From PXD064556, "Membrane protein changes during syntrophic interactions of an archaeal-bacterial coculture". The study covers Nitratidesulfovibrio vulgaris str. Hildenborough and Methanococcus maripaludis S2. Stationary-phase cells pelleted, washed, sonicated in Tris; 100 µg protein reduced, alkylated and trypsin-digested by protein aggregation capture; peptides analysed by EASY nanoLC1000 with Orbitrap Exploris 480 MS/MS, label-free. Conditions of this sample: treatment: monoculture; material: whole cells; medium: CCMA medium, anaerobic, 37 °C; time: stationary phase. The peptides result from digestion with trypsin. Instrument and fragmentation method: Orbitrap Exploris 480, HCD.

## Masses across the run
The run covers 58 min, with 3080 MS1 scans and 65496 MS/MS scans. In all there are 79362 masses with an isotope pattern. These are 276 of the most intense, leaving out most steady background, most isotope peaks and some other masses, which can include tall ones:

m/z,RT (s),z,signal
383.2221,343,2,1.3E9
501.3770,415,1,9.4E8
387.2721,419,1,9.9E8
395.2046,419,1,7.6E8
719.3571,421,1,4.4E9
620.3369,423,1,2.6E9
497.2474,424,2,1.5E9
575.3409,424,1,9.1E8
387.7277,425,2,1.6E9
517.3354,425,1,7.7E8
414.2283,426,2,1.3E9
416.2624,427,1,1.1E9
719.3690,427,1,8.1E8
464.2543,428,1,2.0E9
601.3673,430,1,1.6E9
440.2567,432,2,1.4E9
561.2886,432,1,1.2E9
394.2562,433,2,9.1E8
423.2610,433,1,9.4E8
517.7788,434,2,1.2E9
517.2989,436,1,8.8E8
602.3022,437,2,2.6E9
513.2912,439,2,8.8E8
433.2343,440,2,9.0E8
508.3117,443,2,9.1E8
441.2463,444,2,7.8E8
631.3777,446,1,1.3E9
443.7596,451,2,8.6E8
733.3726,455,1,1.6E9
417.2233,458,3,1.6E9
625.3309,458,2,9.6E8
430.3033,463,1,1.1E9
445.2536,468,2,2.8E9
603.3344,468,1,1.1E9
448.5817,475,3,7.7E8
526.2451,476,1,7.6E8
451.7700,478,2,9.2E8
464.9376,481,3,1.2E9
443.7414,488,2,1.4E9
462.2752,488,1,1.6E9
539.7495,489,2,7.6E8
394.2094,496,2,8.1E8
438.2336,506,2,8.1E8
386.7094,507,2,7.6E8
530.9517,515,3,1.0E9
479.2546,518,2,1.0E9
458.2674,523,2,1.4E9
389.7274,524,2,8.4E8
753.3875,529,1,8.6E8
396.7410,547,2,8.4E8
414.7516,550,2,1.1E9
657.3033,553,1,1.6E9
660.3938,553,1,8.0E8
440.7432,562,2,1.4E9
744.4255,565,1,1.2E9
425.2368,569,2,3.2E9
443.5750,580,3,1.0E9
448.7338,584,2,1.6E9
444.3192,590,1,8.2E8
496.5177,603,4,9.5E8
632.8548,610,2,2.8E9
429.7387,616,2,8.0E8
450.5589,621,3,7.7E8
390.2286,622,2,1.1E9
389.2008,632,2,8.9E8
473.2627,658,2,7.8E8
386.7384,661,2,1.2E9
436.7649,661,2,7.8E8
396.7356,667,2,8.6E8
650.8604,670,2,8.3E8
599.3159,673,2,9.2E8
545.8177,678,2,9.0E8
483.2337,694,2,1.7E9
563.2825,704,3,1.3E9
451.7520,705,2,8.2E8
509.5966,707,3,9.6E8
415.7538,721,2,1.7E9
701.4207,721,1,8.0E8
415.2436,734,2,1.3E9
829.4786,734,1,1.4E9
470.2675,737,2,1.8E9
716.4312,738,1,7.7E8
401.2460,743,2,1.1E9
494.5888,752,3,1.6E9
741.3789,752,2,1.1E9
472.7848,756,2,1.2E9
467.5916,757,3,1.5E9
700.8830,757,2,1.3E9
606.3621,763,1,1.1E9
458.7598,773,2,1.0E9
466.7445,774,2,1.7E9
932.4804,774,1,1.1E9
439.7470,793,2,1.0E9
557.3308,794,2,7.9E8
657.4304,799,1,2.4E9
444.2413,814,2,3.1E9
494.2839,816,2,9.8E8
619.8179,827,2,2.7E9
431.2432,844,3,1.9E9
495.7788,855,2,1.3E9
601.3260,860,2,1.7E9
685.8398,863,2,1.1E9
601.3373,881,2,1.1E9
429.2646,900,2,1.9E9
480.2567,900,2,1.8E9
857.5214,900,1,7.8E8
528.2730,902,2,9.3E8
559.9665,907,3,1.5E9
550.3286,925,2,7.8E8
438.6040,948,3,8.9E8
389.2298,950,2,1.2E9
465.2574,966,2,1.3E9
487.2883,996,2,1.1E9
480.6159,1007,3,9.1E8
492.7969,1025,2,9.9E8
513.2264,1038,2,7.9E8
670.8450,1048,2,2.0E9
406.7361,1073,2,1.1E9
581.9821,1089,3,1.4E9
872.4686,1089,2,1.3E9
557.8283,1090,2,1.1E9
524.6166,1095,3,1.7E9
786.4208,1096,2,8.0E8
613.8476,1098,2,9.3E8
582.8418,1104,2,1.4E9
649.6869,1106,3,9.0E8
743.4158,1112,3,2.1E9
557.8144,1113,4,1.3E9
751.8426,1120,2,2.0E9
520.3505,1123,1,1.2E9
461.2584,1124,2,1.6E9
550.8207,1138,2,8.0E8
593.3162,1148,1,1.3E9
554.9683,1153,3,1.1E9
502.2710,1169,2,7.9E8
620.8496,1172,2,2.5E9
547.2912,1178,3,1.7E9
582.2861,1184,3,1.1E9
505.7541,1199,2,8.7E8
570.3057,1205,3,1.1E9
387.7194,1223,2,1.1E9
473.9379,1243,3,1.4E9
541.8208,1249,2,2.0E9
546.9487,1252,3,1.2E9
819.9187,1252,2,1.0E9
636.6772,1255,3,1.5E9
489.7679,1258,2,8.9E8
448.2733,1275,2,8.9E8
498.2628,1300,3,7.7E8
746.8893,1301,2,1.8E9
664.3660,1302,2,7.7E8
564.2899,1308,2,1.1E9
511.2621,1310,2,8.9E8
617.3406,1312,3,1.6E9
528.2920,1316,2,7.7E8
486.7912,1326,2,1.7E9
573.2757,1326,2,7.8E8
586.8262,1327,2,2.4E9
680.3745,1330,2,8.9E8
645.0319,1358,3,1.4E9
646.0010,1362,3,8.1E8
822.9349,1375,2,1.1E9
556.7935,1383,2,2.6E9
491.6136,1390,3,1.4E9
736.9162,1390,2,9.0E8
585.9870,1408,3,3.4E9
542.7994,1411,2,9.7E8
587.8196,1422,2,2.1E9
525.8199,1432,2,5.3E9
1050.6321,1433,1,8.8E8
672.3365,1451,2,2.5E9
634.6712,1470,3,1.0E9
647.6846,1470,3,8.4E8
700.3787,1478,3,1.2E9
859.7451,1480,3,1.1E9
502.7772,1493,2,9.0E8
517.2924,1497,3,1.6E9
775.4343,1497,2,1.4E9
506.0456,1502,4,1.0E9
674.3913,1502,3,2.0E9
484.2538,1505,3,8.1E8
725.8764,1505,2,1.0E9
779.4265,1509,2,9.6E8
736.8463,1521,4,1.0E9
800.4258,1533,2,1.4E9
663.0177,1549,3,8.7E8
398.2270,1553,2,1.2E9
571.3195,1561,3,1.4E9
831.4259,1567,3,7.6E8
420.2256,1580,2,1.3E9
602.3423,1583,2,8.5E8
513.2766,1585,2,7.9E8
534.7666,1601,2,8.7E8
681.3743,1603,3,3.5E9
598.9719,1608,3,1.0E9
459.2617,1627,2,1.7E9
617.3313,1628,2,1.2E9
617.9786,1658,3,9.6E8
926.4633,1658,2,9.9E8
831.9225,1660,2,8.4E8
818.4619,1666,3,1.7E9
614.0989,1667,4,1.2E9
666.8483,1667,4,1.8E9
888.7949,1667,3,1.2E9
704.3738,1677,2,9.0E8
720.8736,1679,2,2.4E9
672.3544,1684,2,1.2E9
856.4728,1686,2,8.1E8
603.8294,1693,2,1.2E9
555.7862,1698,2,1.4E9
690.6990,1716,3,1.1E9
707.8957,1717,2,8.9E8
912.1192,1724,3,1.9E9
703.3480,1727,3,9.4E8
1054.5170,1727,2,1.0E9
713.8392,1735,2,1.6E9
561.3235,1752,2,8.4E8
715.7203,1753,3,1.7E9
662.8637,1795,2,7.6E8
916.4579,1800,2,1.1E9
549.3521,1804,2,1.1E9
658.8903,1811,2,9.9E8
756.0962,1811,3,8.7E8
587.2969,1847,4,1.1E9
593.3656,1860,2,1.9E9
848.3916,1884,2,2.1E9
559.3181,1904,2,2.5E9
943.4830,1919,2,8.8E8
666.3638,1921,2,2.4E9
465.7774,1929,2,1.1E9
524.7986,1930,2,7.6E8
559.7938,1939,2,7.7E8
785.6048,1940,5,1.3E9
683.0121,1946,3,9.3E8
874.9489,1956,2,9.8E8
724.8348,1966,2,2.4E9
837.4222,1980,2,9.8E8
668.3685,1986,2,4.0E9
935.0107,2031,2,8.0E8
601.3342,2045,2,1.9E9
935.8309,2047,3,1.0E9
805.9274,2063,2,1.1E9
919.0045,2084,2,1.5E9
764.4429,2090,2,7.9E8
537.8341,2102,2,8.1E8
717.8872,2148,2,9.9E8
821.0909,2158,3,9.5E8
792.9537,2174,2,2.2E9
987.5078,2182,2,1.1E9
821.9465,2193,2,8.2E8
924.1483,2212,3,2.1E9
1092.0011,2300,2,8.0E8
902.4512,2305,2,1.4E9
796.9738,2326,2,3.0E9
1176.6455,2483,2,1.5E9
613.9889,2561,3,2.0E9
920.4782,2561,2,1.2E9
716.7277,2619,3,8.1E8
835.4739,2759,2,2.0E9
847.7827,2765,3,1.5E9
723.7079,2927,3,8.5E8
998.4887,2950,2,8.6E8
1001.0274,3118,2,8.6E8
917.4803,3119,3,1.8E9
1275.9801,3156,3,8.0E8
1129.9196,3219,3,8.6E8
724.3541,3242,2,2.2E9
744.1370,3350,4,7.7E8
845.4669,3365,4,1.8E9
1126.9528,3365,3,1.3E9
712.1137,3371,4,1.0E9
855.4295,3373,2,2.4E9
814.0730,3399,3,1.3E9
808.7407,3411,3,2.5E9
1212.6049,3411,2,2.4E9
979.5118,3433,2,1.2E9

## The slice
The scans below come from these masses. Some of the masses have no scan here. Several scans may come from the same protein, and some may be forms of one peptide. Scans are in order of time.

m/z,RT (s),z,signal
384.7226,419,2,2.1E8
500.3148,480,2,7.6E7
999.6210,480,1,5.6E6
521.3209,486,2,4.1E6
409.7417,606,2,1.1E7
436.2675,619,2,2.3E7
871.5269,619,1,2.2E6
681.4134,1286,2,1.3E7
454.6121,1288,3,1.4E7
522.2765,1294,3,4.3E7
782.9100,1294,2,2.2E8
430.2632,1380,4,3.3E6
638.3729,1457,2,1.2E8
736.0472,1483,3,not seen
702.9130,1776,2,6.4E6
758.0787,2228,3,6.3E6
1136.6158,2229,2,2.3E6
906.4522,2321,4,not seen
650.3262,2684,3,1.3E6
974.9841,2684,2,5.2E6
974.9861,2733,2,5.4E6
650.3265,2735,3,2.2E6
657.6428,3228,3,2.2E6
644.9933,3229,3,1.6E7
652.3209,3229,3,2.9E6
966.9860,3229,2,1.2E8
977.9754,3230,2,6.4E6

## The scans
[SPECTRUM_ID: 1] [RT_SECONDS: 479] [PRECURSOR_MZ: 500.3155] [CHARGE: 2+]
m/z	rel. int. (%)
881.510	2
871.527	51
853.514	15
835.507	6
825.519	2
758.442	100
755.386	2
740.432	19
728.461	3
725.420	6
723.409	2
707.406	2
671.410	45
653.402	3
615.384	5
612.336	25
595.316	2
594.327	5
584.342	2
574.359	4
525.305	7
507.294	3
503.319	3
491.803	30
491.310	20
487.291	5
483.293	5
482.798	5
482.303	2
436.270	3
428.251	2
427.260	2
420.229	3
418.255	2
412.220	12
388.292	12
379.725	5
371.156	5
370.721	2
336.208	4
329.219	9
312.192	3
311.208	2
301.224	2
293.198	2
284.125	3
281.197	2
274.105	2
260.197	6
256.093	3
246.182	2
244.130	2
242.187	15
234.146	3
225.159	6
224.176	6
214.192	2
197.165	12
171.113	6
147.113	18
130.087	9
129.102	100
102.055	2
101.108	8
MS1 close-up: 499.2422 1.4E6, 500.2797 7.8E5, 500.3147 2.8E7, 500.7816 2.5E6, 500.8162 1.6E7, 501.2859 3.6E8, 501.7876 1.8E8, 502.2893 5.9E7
Ion assignments: 147.113 y1 +K, 260.197 y2 +L, 388.292 y3 +K, 503.319 y4 +D, 574.359 y5 +A, 671.410 y6 +P, 336.208 y6++, 758.442 y7 +S, 379.725 y7++, 871.527 y8 +L, 436.270 y8++, 242.187 b2 +KL, 329.219 b3 +S, 612.336 b6 +PAD, 740.432 b7 +K, 370.721 b7++, 853.514 b8 +L, 427.260 b8++, 129.102 y1-H2O, 130.087 y1-NH3, 653.402 y6-H2O, 224.176 b2-H2O, 225.159 b2-NH3, 311.208 b3-H2O, 312.192 b3-NH3, 594.327 b6-H2O, 595.316 b6-NH3, 723.409 b7-NH3, 835.507 b8-H2O, 418.255 b8-H2O++, 101.108 a1, 214.192 a2, 301.224 a3, 584.342 a6, 825.519 a8, 491.310 precursor-H2O++, 491.803 precursor-NH3++, 244.130 internal DK, 284.125 internal PAD, 371.156 internal SPAD, 412.220 internal PADK, 428.251 internal ADKL, 525.305 internal PADKL
Interpretation: KLSPADKLK - 0.99
Source protein: UPF0147 protein MMP1188 (MMP1188, Q6LY05)

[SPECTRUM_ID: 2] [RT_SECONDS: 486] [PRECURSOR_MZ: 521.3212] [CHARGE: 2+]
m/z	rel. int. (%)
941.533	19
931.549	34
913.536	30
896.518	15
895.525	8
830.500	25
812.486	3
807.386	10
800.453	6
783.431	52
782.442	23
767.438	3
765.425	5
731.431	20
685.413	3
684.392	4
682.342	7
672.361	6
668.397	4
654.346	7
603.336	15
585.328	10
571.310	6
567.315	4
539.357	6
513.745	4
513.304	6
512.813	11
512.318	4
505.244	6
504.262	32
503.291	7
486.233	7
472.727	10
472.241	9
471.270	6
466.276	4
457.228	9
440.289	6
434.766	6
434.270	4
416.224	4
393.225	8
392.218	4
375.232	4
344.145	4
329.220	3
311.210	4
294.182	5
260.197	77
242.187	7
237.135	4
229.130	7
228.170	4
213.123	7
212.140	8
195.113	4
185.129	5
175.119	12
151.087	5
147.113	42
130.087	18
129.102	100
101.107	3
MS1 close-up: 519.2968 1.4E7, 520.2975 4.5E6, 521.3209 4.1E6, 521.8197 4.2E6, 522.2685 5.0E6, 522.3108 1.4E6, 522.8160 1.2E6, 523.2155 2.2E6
Compared with scan 1, the neutral mass is about 42.01 Da heavier. Recurring here: scan 1's b2, b3, y1 and y2. Moved by the same mass: scan 1's b7 to 782.442, b8 to 895.525, y7 to 800.453, y8 to 913.536.
Ion assignments: 147.113 y1 +K, 260.197 y2 +L, 800.453 y7, 913.536 y8 +L, 242.187 b2 +KL, 329.220 b3 +S, 782.442 b7, 895.525 b8 +L, 129.102 y1-H2O, 130.087 y1-NH3, 783.431 y7-NH3, 392.218 y7-NH3++, 896.518 y8-NH3, 311.210 b3-H2O, 101.107 a1, 512.318 precursor-H2O++, 567.315 internal PADK[Acetyl]L
Interpretation: KLSPADK[Acetyl]LK - 0.70
Source protein: UPF0147 protein MMP1188 (MMP1188, Q6LY05), if the peptide is right

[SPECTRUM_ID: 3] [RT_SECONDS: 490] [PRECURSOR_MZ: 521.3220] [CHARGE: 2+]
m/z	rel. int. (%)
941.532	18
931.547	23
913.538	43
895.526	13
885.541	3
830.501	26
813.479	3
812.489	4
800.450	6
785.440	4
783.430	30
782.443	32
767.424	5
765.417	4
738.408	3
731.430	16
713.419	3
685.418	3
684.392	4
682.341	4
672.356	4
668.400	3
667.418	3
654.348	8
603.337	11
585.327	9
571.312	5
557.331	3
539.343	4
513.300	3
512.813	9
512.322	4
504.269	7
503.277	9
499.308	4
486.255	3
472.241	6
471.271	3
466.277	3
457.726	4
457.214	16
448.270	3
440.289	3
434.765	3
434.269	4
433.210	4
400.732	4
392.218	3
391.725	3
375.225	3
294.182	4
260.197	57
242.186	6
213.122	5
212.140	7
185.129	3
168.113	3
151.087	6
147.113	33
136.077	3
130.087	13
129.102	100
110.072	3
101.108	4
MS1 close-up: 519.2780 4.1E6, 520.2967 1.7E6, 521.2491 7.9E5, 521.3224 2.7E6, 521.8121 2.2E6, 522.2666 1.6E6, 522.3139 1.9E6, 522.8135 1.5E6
Ion assignments: 147.113 y1 +K, 260.197 y2 +L, 713.419 y6, 800.450 y7 +S, 400.732 y7++, 913.538 y8 +L, 242.186 b2 +KL, 782.443 b7, 391.725 b7++, 895.526 b8 +L, 448.270 b8++, 129.102 y1-H2O, 130.087 y1-NH3, 783.430 y7-NH3, 392.218 y7-NH3++, 765.417 b7-NH3, 101.108 a1, 512.813 precursor-NH3++
Interpretation: KLSPADK[Acetyl]LK - 0.45 / KLSPAK[Acetyl]DLK - 0.15
Source protein: UPF0147 protein MMP1188 (MMP1188, Q6LY05), if the peptide is right

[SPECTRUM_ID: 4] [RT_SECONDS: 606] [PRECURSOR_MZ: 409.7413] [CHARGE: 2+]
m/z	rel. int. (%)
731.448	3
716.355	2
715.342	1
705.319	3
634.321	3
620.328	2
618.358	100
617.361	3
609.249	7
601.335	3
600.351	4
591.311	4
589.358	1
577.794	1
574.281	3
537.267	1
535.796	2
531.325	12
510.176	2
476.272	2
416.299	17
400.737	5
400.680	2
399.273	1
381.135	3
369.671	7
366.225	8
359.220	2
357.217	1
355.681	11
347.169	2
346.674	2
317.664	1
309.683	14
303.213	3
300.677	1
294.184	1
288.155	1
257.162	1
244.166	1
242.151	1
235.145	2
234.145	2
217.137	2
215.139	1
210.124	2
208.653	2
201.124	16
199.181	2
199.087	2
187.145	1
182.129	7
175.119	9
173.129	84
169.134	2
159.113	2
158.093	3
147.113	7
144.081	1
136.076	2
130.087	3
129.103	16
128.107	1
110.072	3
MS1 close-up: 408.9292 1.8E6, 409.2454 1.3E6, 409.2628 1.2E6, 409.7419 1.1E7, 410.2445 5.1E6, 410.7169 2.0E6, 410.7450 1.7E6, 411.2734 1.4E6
Ion assignments: 175.119 y1 +R, 303.213 y2 +K, 416.299 y3 +L, 531.325 y4 +D, 618.358 y5 +S, 309.683 y5++, 731.448 y6 +L, 366.225 y6++, 201.124 b2 +SL, 288.155 b3 +S, 158.093 y1-NH3, 399.273 y3-NH3, 257.162 y4-H2O++, 600.351 y5-H2O, 601.335 y5-NH3, 300.677 y5-H2O++, 357.217 y6-H2O++, 173.129 a2, 400.737 precursor-H2O++
Interpretation: SLSDLKR - 0.99
Source protein: Uncharacterized protein (MMP1300, Q6LXP9)

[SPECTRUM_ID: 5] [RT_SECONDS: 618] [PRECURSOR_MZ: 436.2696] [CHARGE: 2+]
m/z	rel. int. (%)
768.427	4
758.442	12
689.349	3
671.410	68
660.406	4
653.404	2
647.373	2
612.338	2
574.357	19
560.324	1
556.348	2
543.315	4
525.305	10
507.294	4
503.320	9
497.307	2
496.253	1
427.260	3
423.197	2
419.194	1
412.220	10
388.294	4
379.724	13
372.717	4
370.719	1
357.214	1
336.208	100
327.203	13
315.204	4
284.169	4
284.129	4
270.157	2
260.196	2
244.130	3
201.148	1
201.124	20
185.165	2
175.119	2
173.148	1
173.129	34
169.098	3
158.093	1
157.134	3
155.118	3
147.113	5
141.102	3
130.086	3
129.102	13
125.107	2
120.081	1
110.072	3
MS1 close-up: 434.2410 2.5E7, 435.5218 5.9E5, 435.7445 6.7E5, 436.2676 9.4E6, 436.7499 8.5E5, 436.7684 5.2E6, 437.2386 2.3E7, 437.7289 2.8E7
Against scan 1, this peptide measures about 128.09 Da lighter. The peaks in common include scan 1's y2, y3, y4, y5, y6, y6++, y7 and y7++. Shifted by that mass: that scan's b3 to 201.124 (b2 here), b7 to 612.338 (b6 here).
Ion assignments: 147.113 y1 +K, 260.196 y2 +L, 388.294 y3 +K, 503.320 y4 +D, 574.357 y5 +A, 671.410 y6 +P, 336.208 y6++, 758.442 y7 +S, 379.724 y7++, 201.124 b2 +LS, 612.338 b6, 129.102 y1-H2O, 130.086 y1-NH3, 556.348 y5-H2O, 653.404 y6-H2O, 327.203 y6-H2O++, 370.719 y7-H2O++, 173.129 a2, 427.260 precursor-H2O++, 141.102 internal PA-CO, 169.098 internal PA, 244.130 internal DK, 357.214 internal DKL, 412.220 internal PADK, 525.305 internal PADKL
Interpretation: LSPADKLK - 0.98
Source protein: UPF0147 protein MMP1188 (MMP1188, Q6LY05)

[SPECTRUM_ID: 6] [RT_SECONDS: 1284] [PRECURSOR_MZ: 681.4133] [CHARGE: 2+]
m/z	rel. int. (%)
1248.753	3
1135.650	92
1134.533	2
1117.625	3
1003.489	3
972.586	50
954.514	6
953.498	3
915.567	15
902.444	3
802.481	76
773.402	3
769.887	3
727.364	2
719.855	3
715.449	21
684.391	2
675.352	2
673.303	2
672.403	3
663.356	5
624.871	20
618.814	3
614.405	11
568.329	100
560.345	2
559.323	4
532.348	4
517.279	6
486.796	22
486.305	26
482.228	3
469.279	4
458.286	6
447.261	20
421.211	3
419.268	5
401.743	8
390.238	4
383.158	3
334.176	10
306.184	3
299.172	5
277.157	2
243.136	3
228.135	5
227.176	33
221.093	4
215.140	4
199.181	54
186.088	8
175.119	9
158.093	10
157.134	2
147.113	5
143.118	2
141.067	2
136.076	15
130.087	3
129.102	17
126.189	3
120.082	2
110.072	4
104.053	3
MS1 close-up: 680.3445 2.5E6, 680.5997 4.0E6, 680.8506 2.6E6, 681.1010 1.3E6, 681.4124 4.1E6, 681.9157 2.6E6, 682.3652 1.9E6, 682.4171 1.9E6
Ion assignments: 175.119 y1 +R, 486.305 y4 +PTI, 614.405 y5 +K, 715.449 y6 +T, 802.481 y7 +S, 401.743 y7++, 915.567 y8 +I, 458.286 y8++, 972.586 y9 +G, 486.796 y9++, 1135.650 y10 +Y, 568.329 y10++, 624.871 y11++ +I, 227.176 b2 +II, 390.238 b3 +Y, 447.261 b4 +G, 560.345 b5 +I, 158.093 y1-NH3, 469.279 y4-NH3, 559.323 y10-H2O++, 199.181 a2, 419.268 a4, 532.348 a5, 672.403 precursor-H2O++, 215.140 internal TI, 221.093 internal YG, 277.157 internal IY, 334.176 internal IYG, 421.211 internal YGIS, 136.076 immonium Y
Interpretation: IIYGISTKPTIR - 0.99
Source protein: Uncharacterized protein (MMP1300, Q6LXP9)

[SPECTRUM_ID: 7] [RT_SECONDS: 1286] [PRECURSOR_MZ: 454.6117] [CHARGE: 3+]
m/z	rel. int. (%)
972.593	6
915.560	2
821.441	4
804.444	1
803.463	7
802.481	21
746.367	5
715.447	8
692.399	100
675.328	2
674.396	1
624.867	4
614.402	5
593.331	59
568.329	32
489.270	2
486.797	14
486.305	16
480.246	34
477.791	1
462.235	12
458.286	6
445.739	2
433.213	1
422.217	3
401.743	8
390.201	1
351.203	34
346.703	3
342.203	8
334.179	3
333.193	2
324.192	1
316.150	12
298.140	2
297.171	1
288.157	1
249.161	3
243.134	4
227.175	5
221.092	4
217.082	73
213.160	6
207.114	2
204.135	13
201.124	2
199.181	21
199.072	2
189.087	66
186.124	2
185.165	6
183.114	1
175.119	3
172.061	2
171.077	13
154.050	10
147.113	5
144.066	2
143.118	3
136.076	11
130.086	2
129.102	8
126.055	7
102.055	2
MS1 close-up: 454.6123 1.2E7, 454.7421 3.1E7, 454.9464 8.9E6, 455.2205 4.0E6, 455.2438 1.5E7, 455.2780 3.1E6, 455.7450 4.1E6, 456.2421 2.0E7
The same neutral mass as scan 6, in a different charge state and at about the same time. The peaks in common include scan 6's y7, y7++, y8, y8++, y9, y9++, y10++ and y11++.
Ion assignments: 175.119 y1 +R, 486.305 y4 +PTI, 614.402 y5 +K, 715.447 y6 +T, 802.481 y7 +S, 401.743 y7++, 915.560 y8 +I, 458.286 y8++, 972.593 y9 +G, 486.797 y9++, 568.329 y10++ +Y, 624.867 y11++ +I, 227.175 b2 +II, 186.124 y3-H2O++, 477.791 y9-H2O++, 199.181 a2, 334.179 internal IYG, 136.076 immonium Y
Interpretation: IIYGISTKPTIR - 0.99
Source protein: Uncharacterized protein (MMP1300, Q6LXP9)
Probably mixed in: SEVIEFGK [z=2] - 147.113 y1, 204.135 y2, 217.082 b2, 316.150 b3, 351.203 y3, 480.246 y4, 593.331 y5, 692.399 y6, 821.441 y7

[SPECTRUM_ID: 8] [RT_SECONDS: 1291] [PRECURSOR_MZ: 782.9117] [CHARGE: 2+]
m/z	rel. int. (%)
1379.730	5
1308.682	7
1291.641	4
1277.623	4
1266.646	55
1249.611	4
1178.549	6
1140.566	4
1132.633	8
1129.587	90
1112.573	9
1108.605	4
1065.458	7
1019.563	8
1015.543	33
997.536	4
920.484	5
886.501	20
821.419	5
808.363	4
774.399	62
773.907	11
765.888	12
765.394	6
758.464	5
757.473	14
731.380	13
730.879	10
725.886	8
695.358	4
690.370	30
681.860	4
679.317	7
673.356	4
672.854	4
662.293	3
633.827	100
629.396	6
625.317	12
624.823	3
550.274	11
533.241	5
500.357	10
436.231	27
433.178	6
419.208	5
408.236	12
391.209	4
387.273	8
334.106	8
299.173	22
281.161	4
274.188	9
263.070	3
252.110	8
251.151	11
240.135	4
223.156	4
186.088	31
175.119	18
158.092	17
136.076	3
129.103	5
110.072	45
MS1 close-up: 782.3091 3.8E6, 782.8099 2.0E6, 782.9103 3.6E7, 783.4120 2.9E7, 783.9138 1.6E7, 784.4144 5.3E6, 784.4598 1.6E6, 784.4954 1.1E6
Ion assignments: 175.119 y1 +R, 274.188 y2 +V, 387.273 y3 +I, 500.357 y4 +L, 629.396 y5 +E, 886.501 y7 +EQ, 1015.543 y8 +E, 1129.587 y9 +N, 1266.646 y10 +H, 633.827 y10++, 1379.730 y11 +L, 690.370 y11++, 725.886 y12++ +A, 186.088 b2 +NA, 299.173 b3 +L, 436.231 b4 +H, 550.274 b5 +N, 679.317 b6 +E, 808.363 b7 +E, 1065.458 b9 +QE, 1178.549 b10 +L, 1291.641 b11 +I, 997.536 y8-H2O, 1249.611 y10-NH3, 624.823 y10-H2O++, 625.317 y10-NH3++, 681.860 y11-NH3++, 281.161 b3-H2O, 419.208 b4-NH3, 662.293 b6-NH3, 158.092 a2, 408.236 a4, 773.907 precursor-H2O++, 774.399 precursor-NH3++, 223.156 internal LH-CO, 251.151 internal LH, 252.110 internal HN, 110.072 immonium H
Interpretation: NALHNEEQELIVR - 0.99
Source protein: UPF0147 protein MMP1188 (MMP1188, Q6LY05)

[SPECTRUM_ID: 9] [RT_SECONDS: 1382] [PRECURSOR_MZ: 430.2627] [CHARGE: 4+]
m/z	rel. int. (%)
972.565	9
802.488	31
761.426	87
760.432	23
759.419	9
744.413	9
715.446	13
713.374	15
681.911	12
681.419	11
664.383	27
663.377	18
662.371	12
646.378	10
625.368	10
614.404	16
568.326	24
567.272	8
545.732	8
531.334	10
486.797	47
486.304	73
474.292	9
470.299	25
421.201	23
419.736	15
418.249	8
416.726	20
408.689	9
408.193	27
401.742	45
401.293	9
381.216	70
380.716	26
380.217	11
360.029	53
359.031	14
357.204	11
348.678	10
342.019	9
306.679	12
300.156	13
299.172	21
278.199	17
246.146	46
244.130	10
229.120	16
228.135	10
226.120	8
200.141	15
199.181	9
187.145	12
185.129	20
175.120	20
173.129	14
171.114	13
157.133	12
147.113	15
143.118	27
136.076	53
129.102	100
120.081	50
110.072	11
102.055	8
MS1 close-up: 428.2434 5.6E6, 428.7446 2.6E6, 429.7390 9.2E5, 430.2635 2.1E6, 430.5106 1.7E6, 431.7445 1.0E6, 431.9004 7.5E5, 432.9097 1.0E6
Compared with scan 7, the neutral mass is about 356.21 Da heavier. The peaks in common include scan 7's y1, y4, y5, y6, y7, y7++, y9++ and y10++.
Ion assignments: 175.120 y1 +R, 486.304 y4 +PTI, 614.404 y5 +K, 715.446 y6 +T, 802.488 y7 +S, 401.742 y7++, 972.565 y9 +GI, 486.797 y9++, 568.326 y10++ +Y, 681.419 y12++ +II, 229.120 b2 +LD, 470.299 b4 +KI, 136.076 immonium Y
Interpretation: LDKIIYGISTKPTIR - 0.99
Source protein: Uncharacterized protein (MMP1300, Q6LXP9)

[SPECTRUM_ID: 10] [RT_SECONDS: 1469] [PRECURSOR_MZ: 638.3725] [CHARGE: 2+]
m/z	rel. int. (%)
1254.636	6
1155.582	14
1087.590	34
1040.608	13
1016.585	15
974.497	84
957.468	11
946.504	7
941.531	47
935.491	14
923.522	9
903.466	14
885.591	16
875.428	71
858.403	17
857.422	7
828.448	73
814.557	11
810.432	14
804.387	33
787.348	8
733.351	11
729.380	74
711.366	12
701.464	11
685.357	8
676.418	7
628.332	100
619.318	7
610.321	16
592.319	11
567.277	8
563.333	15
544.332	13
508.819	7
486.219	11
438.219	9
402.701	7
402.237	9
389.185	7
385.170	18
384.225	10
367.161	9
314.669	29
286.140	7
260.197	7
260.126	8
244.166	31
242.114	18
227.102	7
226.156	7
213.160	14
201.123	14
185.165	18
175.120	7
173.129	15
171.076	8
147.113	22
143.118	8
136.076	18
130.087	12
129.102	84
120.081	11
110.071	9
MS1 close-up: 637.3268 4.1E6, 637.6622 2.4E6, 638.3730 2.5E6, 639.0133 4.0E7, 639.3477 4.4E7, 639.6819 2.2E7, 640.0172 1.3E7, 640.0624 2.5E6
Ion assignments: none
Interpretation: unknown
Some peaks fit a peptide that may have been co-isolated: VKFEDNAAVIVTPEGTPK [z=3] - 147.113 y1, 244.166 y2, 402.237 y4, 628.332 y6, 729.380 y7, 733.351 b6, 804.387 b7, 828.448 y8, 875.428 b8, 941.531 y9, 974.497 b9

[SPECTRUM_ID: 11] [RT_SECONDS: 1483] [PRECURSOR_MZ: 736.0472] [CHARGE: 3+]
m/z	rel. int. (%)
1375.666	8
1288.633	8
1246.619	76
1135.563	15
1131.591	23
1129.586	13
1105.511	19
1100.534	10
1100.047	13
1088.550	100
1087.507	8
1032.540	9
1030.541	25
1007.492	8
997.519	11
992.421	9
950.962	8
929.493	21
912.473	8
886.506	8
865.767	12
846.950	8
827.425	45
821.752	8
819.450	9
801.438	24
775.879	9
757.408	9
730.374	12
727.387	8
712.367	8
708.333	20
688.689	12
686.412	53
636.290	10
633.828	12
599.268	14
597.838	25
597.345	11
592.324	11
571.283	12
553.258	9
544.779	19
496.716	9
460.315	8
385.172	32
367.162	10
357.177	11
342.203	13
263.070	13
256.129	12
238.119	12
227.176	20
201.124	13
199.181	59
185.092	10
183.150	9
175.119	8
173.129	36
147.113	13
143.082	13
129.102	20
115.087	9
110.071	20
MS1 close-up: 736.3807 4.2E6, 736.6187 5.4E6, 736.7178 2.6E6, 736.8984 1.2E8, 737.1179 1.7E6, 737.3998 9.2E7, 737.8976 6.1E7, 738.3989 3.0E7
Relative to scan 8, the neutral mass is about 641.31 Da heavier. Recurring here: scan 8's y1, y7, y9 and y10++.
Ion assignments: 175.119 y1 +R, 886.506 y7, 1129.586 y9 +NE, 633.828 y10++ +H, 846.950 y14++, 688.689 y18+++, 712.367 y19+++ +A, 143.082 b2 +AA, 115.087 a2, 730.374 precursor-NH3+++, 110.071 immonium H
Interpretation: AAADNAKNALHNEEQELIVR - 0.90
Source protein: UPF0147 protein MMP1188 (MMP1188, Q6LY05)
Probably mixed in: LIDTTQDPETLVK [z=2] - 147.113 y1, 227.176 b2, 342.203 b3, 460.315 y4, 686.412 y6, 801.438 y7, 929.493 y8, 1030.541 y9, 1131.591 y10, 1246.619 y11

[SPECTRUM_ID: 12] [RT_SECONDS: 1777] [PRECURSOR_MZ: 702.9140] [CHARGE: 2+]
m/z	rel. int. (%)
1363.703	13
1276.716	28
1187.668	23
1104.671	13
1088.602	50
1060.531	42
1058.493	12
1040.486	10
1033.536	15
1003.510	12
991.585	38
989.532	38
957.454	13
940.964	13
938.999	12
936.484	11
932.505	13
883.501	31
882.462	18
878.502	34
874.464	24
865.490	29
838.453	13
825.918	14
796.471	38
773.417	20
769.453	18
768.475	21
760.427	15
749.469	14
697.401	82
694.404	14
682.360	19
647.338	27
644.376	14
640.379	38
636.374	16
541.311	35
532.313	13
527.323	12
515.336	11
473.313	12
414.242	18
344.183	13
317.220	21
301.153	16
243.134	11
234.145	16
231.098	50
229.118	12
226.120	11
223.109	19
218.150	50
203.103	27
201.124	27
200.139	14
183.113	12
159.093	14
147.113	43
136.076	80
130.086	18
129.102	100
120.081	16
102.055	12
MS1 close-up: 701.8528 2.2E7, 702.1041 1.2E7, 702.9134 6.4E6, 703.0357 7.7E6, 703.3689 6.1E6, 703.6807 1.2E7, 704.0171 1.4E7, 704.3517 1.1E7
Ion assignments: 147.113 y1 +K, 218.150 y2 +A, 317.220 y3 +V, 473.313 y5 +GV, 636.374 y6 +Y, 749.469 y7 +L, 878.502 y8 +E, 991.585 y9 +I, 1104.671 y10 +I, 1276.716 y12 +GD, 301.153 b3 +KGD, 414.242 b4 +I, 527.323 b5 +I, 769.453 b7 +EL, 932.505 b8 +Y, 989.532 b9 +G, 1088.602 b10 +V, 1187.668 b11 +V, 129.102 y1-H2O, 130.086 y1-NH3, 200.139 y2-H2O, 201.124 y2-NH3, 694.404 precursor-NH3++, 102.055 immonium E, 136.076 immonium Y
Interpretation: KGDIIELYGVVAK - 0.65 / KGDLIELYGVVAK - 0.30
Source protein: Uncharacterized protein (MMP1300, Q6LXP9)

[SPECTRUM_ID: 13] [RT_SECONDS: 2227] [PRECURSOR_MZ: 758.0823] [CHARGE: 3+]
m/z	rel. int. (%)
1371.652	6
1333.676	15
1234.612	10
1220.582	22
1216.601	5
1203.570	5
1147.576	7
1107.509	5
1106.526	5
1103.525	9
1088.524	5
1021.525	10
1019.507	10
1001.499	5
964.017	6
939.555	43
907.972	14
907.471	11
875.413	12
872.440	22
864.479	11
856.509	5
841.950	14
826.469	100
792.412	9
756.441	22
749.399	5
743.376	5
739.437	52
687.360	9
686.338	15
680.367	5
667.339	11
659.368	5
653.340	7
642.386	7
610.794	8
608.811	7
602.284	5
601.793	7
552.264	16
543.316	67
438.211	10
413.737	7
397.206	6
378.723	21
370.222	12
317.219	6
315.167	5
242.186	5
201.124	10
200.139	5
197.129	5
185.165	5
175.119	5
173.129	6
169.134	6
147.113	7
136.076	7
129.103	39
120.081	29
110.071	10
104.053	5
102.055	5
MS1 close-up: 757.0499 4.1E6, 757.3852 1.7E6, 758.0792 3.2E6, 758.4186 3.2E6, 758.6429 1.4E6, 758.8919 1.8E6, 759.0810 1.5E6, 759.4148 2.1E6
Ion assignments: 147.113 y1 +K, 317.219 y3 +GI, 543.316 y5 +PE, 642.386 y6 +V, 739.437 y7 +P, 370.222 y7++, 826.469 y8 +S, 413.737 y8++, 939.555 y9 +I, 242.186 b2 +IK, 872.440 b8, 1019.507 b9 +F, 1220.582 b11 +SN, 610.794 b11++, 1333.676 b12 +L, 667.339 b12++, 129.103 y1-H2O, 841.950 y16-NH3++, 1001.499 b9-H2O, 1088.524 b10-H2O, 601.793 b11-H2O++, 602.284 b11-NH3++, 169.134 internal PV-CO, 173.129 internal IS-CO, 197.129 internal PV, 201.124 internal IS, 315.167 internal SNL, 397.206 internal PEGI, 102.055 immonium E, 120.081 immonium F
Interpretation: IKDDTGEIFSNLISPVPEGIK - 0.90
Source protein: Uncharacterized protein (MMP1300, Q6LXP9)

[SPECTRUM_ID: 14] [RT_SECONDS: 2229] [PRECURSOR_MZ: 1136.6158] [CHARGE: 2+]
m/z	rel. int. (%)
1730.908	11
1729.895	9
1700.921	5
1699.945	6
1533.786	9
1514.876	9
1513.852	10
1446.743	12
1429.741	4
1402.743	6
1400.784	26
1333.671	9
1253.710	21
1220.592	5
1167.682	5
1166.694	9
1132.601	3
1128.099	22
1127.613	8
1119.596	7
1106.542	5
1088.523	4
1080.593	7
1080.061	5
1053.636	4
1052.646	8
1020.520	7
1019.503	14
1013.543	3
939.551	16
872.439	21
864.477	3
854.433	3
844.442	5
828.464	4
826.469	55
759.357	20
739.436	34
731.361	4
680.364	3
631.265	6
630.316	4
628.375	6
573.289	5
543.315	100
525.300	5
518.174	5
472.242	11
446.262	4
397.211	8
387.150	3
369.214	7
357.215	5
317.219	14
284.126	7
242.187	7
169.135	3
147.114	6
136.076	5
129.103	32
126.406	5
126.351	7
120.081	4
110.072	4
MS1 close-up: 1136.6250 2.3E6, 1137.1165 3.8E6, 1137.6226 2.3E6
The same neutral mass as scan 13, at another charge and at about the same time. The peaks in common include scan 13's b11, b12, y1, y3, y5, y7, y8 and y9.
Ion assignments: 147.114 y1 +K, 317.219 y3 +GI, 446.262 y4 +E, 543.315 y5 +P, 739.436 y7 +PV, 826.469 y8 +S, 939.551 y9 +I, 1052.646 y10 +L, 1166.694 y11 +N, 1253.710 y12 +S, 1400.784 y13 +F, 1513.852 y14 +I, 1699.945 y16 +GE, 1080.061 y20++, 242.187 b2 +IK, 357.215 b3 +D, 472.242 b4 +D, 573.289 b5 +T, 630.316 b6 +G, 759.357 b7 +E, 872.439 b8 +I, 1019.503 b9 +F, 1106.542 b10 +S, 1220.592 b11 +N, 1333.671 b12 +L, 1446.743 b13 +I, 1533.786 b14 +S, 1729.895 b16 +PV, 129.103 y1-H2O, 525.300 y5-H2O, 854.433 b8-H2O, 1088.523 b10-H2O, 1429.741 b13-NH3, 731.361 a7, 844.442 a8, 1127.613 precursor-H2O++, 1128.099 precursor-NH3++, 284.126 internal PEG, 397.211 internal PEGI, 120.081 immonium F, 1730.908 b16 13C
Interpretation: IKDDTGEIFSNLISPVPEGIK - 0.99
Source protein: Uncharacterized protein (MMP1300, Q6LXP9)

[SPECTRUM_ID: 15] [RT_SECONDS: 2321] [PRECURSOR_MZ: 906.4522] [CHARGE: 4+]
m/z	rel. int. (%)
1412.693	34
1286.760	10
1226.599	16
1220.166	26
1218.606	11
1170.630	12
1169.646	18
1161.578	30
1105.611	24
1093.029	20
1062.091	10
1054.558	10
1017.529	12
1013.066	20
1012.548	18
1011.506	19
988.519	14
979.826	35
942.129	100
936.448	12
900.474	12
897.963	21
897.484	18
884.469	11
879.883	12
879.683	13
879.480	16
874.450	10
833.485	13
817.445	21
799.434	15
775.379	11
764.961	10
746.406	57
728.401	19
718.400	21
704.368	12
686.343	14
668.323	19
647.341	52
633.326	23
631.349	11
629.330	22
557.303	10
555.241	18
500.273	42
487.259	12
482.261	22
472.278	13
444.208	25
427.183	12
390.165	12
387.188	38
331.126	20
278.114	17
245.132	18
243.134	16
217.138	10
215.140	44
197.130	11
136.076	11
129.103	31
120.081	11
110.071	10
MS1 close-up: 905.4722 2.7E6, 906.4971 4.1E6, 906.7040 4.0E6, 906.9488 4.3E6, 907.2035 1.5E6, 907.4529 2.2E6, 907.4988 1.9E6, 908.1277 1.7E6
Ion assignments: 631.349 y5, 988.519 y8 +NKD, 1011.506 y17++, 1093.029 y18++ +Y, 1161.578 y19++ +H, 1412.693 y23++, 942.129 y23+++, 979.826 y24+++ +L, 1017.529 y25+++ +L, 243.134 b2 +EL, 686.343 b6, 799.434 b7 +L, 427.183 b4-H2O, 555.241 b5-H2O, 668.323 b6-H2O, 215.140 a2, 331.126 internal SDQ, 110.071 immonium H, 136.076 immonium Y
Interpretation: ELSDQLLPEYIHYANEYNISEINKDTLNQR - 0.90
Source protein: Uncharacterized protein (MMP1300, Q6LXP9)

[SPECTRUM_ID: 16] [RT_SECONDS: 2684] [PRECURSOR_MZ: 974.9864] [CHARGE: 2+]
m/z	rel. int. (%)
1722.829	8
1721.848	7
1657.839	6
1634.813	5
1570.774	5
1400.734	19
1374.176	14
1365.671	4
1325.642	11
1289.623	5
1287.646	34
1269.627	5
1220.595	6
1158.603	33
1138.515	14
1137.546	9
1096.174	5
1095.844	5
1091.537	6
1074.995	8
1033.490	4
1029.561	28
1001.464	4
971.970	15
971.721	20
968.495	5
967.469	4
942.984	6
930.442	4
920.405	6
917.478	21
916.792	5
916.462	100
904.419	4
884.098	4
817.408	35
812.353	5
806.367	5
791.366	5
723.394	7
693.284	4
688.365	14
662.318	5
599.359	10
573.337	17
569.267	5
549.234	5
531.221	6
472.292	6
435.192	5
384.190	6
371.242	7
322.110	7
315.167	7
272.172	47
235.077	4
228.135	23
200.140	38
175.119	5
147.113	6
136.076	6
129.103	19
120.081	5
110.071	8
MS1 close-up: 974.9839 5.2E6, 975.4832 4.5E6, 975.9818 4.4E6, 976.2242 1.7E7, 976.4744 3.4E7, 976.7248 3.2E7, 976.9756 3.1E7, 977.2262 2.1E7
Ion assignments: 175.119 y1 +R, 272.172 y2 +P, 371.242 y3 +V, 472.292 y4 +T, 573.337 y5 +T, 688.365 y6 +D, 817.408 y7 +E, 1029.561 y9 +IV, 1158.603 y10 +E, 1287.646 y11 +E, 1400.734 y12 +L, 1634.813 y14 +SM[Oxidation], 228.135 b2 +NI, 315.167 b3 +S, 549.234 b5 +SM[Oxidation], 662.318 b6 +L, 791.366 b7 +E, 920.405 b8 +E, 1033.490 b9 +I, 1269.627 y11-H2O, 1657.839 y15-CH4SO, 384.190 b4-H2O, 531.221 b5-H2O, 200.140 a2, 942.984 precursor-CH4SO++, 235.077 internal SM[Oxidation], 322.110 internal SSM[Oxidation], 435.192 internal ISSM[Oxidation]
Interpretation: NISSM[Oxidation]LEEIVEDTTVPR - 0.99
Source protein: UPF0147 protein MMP1188 (MMP1188, Q6LY05)

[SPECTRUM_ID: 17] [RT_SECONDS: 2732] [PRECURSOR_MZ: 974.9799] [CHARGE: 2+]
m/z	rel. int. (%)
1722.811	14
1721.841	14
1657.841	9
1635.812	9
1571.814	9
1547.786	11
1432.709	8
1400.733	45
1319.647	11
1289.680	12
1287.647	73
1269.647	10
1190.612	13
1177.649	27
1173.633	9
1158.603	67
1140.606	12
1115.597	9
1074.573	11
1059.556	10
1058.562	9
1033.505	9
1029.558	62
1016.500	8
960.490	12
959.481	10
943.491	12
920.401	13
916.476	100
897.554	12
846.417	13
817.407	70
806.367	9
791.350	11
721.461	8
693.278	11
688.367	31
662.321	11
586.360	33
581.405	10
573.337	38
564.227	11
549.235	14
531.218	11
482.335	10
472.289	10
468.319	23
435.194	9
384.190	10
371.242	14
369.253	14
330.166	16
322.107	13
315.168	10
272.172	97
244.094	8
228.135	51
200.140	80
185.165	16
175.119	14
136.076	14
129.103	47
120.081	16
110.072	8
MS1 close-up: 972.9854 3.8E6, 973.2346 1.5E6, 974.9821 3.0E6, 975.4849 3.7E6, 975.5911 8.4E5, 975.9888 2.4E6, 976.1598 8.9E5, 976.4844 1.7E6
Same precursor as scan 16. Recurring here: scan 16's y4, y5, y6, y7, y9, y10, y11 and y12.
Ion assignments: 175.119 y1 +R, 272.172 y2 +P, 371.242 y3 +V, 472.289 y4 +T, 573.337 y5 +T, 688.367 y6 +D, 817.407 y7 +E, 916.476 y8 +V, 1029.558 y9 +I, 1158.603 y10 +E, 1287.647 y11 +E, 1400.733 y12 +L, 1721.841 y15 +SSM[Oxidation], 228.135 b2 +NI, 315.168 b3 +S, 549.235 b5 +SM[Oxidation], 662.321 b6 +L, 920.401 b8 +EE, 1269.647 y11-H2O, 1657.841 y15-CH4SO, 384.190 b4-H2O, 200.140 a2, 322.107 internal SSM[Oxidation], 435.194 internal ISSM[Oxidation]
Interpretation: NISSM[Oxidation]LEEIVEDTTVPR - 0.99
Source protein: UPF0147 protein MMP1188 (MMP1188, Q6LY05)

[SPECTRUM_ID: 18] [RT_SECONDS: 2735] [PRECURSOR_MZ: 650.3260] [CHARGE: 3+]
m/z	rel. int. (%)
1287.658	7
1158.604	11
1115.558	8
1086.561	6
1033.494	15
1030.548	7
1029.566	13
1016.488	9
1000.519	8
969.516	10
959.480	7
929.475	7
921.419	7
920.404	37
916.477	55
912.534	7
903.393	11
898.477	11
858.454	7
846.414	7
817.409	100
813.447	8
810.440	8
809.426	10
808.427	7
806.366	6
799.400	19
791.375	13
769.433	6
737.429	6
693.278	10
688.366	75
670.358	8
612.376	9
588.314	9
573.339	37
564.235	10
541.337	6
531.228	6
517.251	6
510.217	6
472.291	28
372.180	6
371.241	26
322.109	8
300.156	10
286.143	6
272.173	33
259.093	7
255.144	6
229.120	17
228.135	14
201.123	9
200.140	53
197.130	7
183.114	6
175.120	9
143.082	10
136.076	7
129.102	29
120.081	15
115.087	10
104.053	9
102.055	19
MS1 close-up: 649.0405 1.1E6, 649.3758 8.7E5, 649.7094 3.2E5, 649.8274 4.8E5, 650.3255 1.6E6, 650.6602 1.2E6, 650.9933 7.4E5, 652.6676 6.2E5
The same neutral mass as scan 16, in a different charge state. The peaks in common include that scan's y3, y4, y5, y6, y7, y9, y10 and y11.
Ion assignments: 175.120 y1 +R, 272.173 y2 +P, 371.241 y3 +V, 472.291 y4 +T, 573.339 y5 +T, 688.366 y6 +D, 817.409 y7 +E, 916.477 y8 +V, 1029.566 y9 +I, 1158.604 y10 +E, 1287.658 y11 +E, 228.135 b2 +NI, 920.404 b8, 1033.494 b9 +I, 255.144 y2-NH3, 670.358 y6-H2O, 799.400 y7-H2O, 898.477 y8-H2O, 531.228 b5-H2O, 200.140 a2, 183.114 internal IS-H2O, 197.130 internal VP, 201.123 internal IS, 229.120 internal VE, 259.093 internal EE, 322.109 internal SSM[Oxidation], 372.180 internal LEE, 102.055 immonium E, 104.053 immonium M
Interpretation: NISSM[Oxidation]LEEIVEDTTVPR - 0.99
Source protein: UPF0147 protein MMP1188 (MMP1188, Q6LY05)

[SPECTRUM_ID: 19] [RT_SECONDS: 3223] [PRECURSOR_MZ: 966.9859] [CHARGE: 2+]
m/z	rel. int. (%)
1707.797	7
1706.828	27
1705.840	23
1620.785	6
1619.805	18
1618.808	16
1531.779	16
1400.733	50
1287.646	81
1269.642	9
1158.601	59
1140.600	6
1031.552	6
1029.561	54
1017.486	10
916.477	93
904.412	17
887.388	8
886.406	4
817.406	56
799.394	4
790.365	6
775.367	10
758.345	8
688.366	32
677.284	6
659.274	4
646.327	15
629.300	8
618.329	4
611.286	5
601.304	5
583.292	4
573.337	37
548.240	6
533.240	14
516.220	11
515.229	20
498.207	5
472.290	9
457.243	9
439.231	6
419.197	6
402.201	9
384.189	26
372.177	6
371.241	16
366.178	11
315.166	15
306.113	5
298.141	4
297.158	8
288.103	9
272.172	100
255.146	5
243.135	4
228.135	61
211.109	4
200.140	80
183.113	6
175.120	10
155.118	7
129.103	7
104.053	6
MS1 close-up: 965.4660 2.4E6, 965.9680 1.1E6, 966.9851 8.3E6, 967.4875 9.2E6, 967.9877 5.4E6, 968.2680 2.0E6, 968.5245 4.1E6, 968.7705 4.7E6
Against scan 17, the neutral mass is about 15.99 Da lighter. Recurring here: scan 17's y5, y6, y7, y8, y9, y10, y11 and y12. Shifted by that mass: that scan's b5 to 533.240, b6 to 646.327, b8 to 904.412, y15 to 1705.840.
Ion assignments: 175.120 y1 +R, 272.172 y2 +P, 371.241 y3 +V, 472.290 y4 +T, 573.337 y5 +T, 688.366 y6 +D, 817.406 y7 +E, 916.477 y8 +V, 1029.561 y9 +I, 1158.601 y10 +E, 1287.646 y11 +E, 1400.733 y12 +L, 1531.779 y13 +M, 1618.808 y14 +S, 1705.840 y15 +S, 228.135 b2 +NI, 315.166 b3 +S, 402.201 b4 +S, 533.240 b5 +M, 646.327 b6 +L, 775.367 b7 +E, 904.412 b8 +E, 1017.486 b9 +I, 255.146 y2-NH3, 799.394 y7-H2O, 1140.600 y10-H2O, 1269.642 y11-H2O, 211.109 b2-NH3, 297.158 b3-H2O, 298.141 b3-NH3, 384.189 b4-H2O, 515.229 b5-H2O, 629.300 b6-NH3, 758.345 b7-NH3, 886.406 b8-H2O, 887.388 b8-NH3, 200.140 a2, 618.329 a6, 243.135 internal LE, 288.103 internal SSM-H2O, 306.113 internal SSM, 372.177 internal LEE, 419.197 internal ISSM, 104.053 immonium M, 1619.805 y14 13C
Interpretation: NISSMLEEIVEDTTVPR - 0.99
Source protein: UPF0147 protein MMP1188 (MMP1188, Q6LY05)

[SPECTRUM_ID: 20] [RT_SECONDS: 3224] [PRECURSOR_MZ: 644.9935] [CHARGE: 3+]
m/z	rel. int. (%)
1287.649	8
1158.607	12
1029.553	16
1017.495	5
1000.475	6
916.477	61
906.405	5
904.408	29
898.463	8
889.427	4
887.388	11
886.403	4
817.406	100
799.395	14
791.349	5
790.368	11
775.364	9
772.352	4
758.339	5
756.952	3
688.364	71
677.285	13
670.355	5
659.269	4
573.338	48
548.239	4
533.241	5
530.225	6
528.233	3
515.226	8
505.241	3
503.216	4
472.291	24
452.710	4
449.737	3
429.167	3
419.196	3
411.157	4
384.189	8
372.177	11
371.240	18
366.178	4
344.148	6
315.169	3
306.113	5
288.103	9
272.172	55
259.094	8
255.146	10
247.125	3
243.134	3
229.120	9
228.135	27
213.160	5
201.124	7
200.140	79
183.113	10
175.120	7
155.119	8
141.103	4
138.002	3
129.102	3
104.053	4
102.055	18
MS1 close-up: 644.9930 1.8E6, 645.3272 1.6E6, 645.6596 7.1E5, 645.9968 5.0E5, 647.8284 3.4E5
Same neutral mass as scan 19, at another charge and at about the same time. Shared peaks include that scan's y4, y5, y6, y7, y8, y9, y10 and y11.
Ion assignments: 175.120 y1 +R, 272.172 y2 +P, 371.240 y3 +V, 472.291 y4 +T, 573.338 y5 +T, 688.364 y6 +D, 817.406 y7 +E, 916.477 y8 +V, 1029.553 y9 +I, 1158.607 y10 +E, 1287.649 y11 +E, 228.135 b2 +NI, 315.169 b3 +S, 533.241 b5 +SM, 775.364 b7 +LE, 904.408 b8 +E, 1017.495 b9 +I, 255.146 y2-NH3, 670.355 y6-H2O, 799.395 y7-H2O, 898.463 y8-H2O, 449.737 y8-H2O++, 384.189 b4-H2O, 515.226 b5-H2O, 758.339 b7-NH3, 886.403 b8-H2O, 887.388 b8-NH3, 1000.475 b9-NH3, 200.140 a2, 183.113 internal IS-H2O, 201.124 internal IS, 213.160 internal IV, 229.120 internal VE, 243.134 internal LE, 259.094 internal EE, 288.103 internal SSM-H2O, 306.113 internal SSM, 344.148 internal VED, 372.177 internal LEE, 419.196 internal ISSM, 503.216 internal MLEE, 102.055 immonium E, 104.053 immonium M
Interpretation: NISSMLEEIVEDTTVPR - 0.99
Source protein: UPF0147 protein MMP1188 (MMP1188, Q6LY05)

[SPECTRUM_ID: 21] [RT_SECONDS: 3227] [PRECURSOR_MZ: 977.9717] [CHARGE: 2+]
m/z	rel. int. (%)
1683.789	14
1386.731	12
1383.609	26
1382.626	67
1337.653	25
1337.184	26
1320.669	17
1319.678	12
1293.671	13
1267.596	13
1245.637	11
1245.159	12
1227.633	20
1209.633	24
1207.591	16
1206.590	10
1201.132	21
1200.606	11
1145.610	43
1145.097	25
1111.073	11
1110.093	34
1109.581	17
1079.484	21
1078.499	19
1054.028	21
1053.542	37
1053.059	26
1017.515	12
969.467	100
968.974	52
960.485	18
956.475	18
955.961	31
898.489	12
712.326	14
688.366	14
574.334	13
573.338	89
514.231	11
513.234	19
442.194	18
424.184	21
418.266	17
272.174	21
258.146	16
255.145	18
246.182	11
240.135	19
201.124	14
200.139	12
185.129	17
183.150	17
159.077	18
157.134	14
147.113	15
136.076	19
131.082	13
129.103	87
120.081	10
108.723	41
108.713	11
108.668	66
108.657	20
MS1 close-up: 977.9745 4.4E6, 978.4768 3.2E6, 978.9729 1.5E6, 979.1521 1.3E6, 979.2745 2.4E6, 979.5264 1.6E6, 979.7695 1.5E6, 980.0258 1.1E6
Ion assignments: none
Interpretation: unassigned

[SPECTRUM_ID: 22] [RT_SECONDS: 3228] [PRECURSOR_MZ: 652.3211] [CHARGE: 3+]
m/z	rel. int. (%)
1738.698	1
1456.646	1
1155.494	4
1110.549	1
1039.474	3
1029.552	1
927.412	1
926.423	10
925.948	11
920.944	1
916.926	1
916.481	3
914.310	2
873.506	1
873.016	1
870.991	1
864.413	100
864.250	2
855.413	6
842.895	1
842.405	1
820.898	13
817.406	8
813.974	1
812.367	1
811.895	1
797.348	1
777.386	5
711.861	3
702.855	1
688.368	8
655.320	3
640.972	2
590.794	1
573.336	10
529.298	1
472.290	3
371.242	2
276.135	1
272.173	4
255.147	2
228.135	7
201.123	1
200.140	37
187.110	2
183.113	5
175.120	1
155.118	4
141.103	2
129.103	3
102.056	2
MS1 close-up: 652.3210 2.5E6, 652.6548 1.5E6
Compared with scan 20, this peptide measures about 21.98 Da heavier. Recurring here: scan 20's y2, y3, y4, y5, y6, y7, y8 and y9. Shifted by that mass: that scan's b9 to 1039.474.
Ion assignments: 175.120 y1 +R, 272.173 y2 +P, 371.242 y3 +V, 472.290 y4 +T, 573.336 y5 +T, 688.368 y6 +D, 817.406 y7 +E, 916.481 y8 +V, 1029.552 y9 +I, 590.794 y10++ +E[Cation:Na], 655.320 y11++ +E, 711.861 y12++ +L, 777.386 y13++ +M, 820.898 y14++ +S, 864.413 y15++ +S, 920.944 y16++ +I, 228.135 b2 +NI, 1039.474 b9, 255.147 y2-NH3, 702.855 y12-H2O++, 811.895 y14-H2O++, 855.413 y15-H2O++, 200.140 a2, 183.113 internal IS-H2O, 201.123 internal IS, 102.056 immonium E
Interpretation: NISSMLEEIVEDTTVPR with a sodium ion in place of a proton (+21.982 Da) (unlocalised) - 0.90
Source protein: UPF0147 protein MMP1188 (MMP1188, Q6LY05)

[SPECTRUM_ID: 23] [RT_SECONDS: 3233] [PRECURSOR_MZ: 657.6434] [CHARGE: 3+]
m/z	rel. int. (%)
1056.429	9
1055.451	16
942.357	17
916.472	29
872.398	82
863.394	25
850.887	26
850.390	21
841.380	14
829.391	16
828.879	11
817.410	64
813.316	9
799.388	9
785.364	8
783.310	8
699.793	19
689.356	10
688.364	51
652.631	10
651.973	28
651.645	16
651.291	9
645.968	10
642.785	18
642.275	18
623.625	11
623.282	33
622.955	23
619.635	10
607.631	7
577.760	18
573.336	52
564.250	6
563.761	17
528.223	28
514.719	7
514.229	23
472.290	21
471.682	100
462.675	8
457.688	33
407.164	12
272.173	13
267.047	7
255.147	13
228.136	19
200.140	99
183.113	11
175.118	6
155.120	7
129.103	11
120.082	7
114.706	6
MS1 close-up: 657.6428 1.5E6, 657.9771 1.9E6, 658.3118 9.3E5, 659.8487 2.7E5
Compared with scan 20, this peptide measures about 37.95 Da heavier. Shared peaks include that scan's b2, y1, y2, y4, y5, y6, y7 and y8. Moved by the same mass: that scan's b7 to 813.316, b8 to 942.357, b9 to 1055.451.
Ion assignments: 175.118 y1 +R, 272.173 y2 +P, 472.290 y4 +TV, 573.336 y5 +T, 688.364 y6 +D, 817.410 y7 +E, 916.472 y8 +V, 785.364 y13++, 828.879 y14++ +S, 872.398 y15++ +S, 228.136 b2 +NI, 813.316 b7, 942.357 b8 +E, 1055.451 b9 +I, 255.147 y2-NH3, 799.388 y7-H2O, 863.394 y15-H2O++, 200.140 a2, 651.645 precursor-H2O+++, 651.973 precursor-NH3+++
Interpretation: NISSMLEEIVEDTTVPR, carrying a calcium ion in place of two protons (+37.947 Da) at an undetermined site - 0.90
Source protein: UPF0147 protein MMP1188 (MMP1188, Q6LY05)

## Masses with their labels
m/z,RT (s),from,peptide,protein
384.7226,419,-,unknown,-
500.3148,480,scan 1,KLSPADKLK,UPF0147 protein MMP1188 (Q6LY05)
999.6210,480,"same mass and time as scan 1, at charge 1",KLSPADKLK,UPF0147 protein MMP1188 (Q6LY05)
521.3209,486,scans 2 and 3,KLSPADK[Acetyl]LK (uncertain),"UPF0147 protein MMP1188 (Q6LY05), if the peptide is right"
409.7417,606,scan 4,SLSDLKR,Uncharacterized protein (Q6LXP9)
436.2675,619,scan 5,LSPADKLK,UPF0147 protein MMP1188 (Q6LY05)
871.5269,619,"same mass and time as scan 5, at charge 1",LSPADKLK,UPF0147 protein MMP1188 (Q6LY05)
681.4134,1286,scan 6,IIYGISTKPTIR,Uncharacterized protein (Q6LXP9)
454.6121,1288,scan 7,IIYGISTKPTIR,Uncharacterized protein (Q6LXP9)
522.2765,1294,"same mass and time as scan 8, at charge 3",NALHNEEQELIVR,UPF0147 protein MMP1188 (Q6LY05)
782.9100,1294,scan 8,NALHNEEQELIVR,UPF0147 protein MMP1188 (Q6LY05)
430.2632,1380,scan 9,LDKIIYGISTKPTIR,Uncharacterized protein (Q6LXP9)
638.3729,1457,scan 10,unknown,-
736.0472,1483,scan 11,AAADNAKNALHNEEQELIVR,UPF0147 protein MMP1188 (Q6LY05)
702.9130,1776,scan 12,KGDIIELYGVVAK (I or L uncertain),Uncharacterized protein (Q6LXP9)
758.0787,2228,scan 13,IKDDTGEIFSNLISPVPEGIK,Uncharacterized protein (Q6LXP9)
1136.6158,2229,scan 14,IKDDTGEIFSNLISPVPEGIK,Uncharacterized protein (Q6LXP9)
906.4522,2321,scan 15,ELSDQLLPEYIHYANEYNISEINKDTLNQR,Uncharacterized protein (Q6LXP9)
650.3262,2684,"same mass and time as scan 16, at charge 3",NISSM[Oxidation]LEEIVEDTTVPR,UPF0147 protein MMP1188 (Q6LY05)
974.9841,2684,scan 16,NISSM[Oxidation]LEEIVEDTTVPR,UPF0147 protein MMP1188 (Q6LY05)
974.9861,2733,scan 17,NISSM[Oxidation]LEEIVEDTTVPR,UPF0147 protein MMP1188 (Q6LY05)
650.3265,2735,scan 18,NISSM[Oxidation]LEEIVEDTTVPR,UPF0147 protein MMP1188 (Q6LY05)
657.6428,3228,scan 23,"NISSMLEEIVEDTTVPR and a calcium ion in place of two protons (+37.947 Da), position not fixed by the fragments",UPF0147 protein MMP1188 (Q6LY05)
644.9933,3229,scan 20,NISSMLEEIVEDTTVPR,UPF0147 protein MMP1188 (Q6LY05)
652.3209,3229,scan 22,"NISSMLEEIVEDTTVPR plus a sodium ion in place of a proton (+21.982 Da), site not determined",UPF0147 protein MMP1188 (Q6LY05)
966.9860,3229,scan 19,NISSMLEEIVEDTTVPR,UPF0147 protein MMP1188 (Q6LY05)
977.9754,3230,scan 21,unknown,-

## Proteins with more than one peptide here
- Scans 1, 5, 8, 11, 16, 17, 18, 19, 20, 22 and 23: 5 peptides of UPF0147 protein MMP1188 (MMP1188, Q6LY05). These scans cover residues 6-31 and 35-54 of its 91 residues. Scans 2 and 3 may belong here too.
- Scans 4, 6, 7, 9, 12, 13, 14 and 15: 6 peptides of Uncharacterized protein (MMP1300, Q6LXP9). These scans cover residues 6-12, 67-96 and 103-151 of its 177 residues.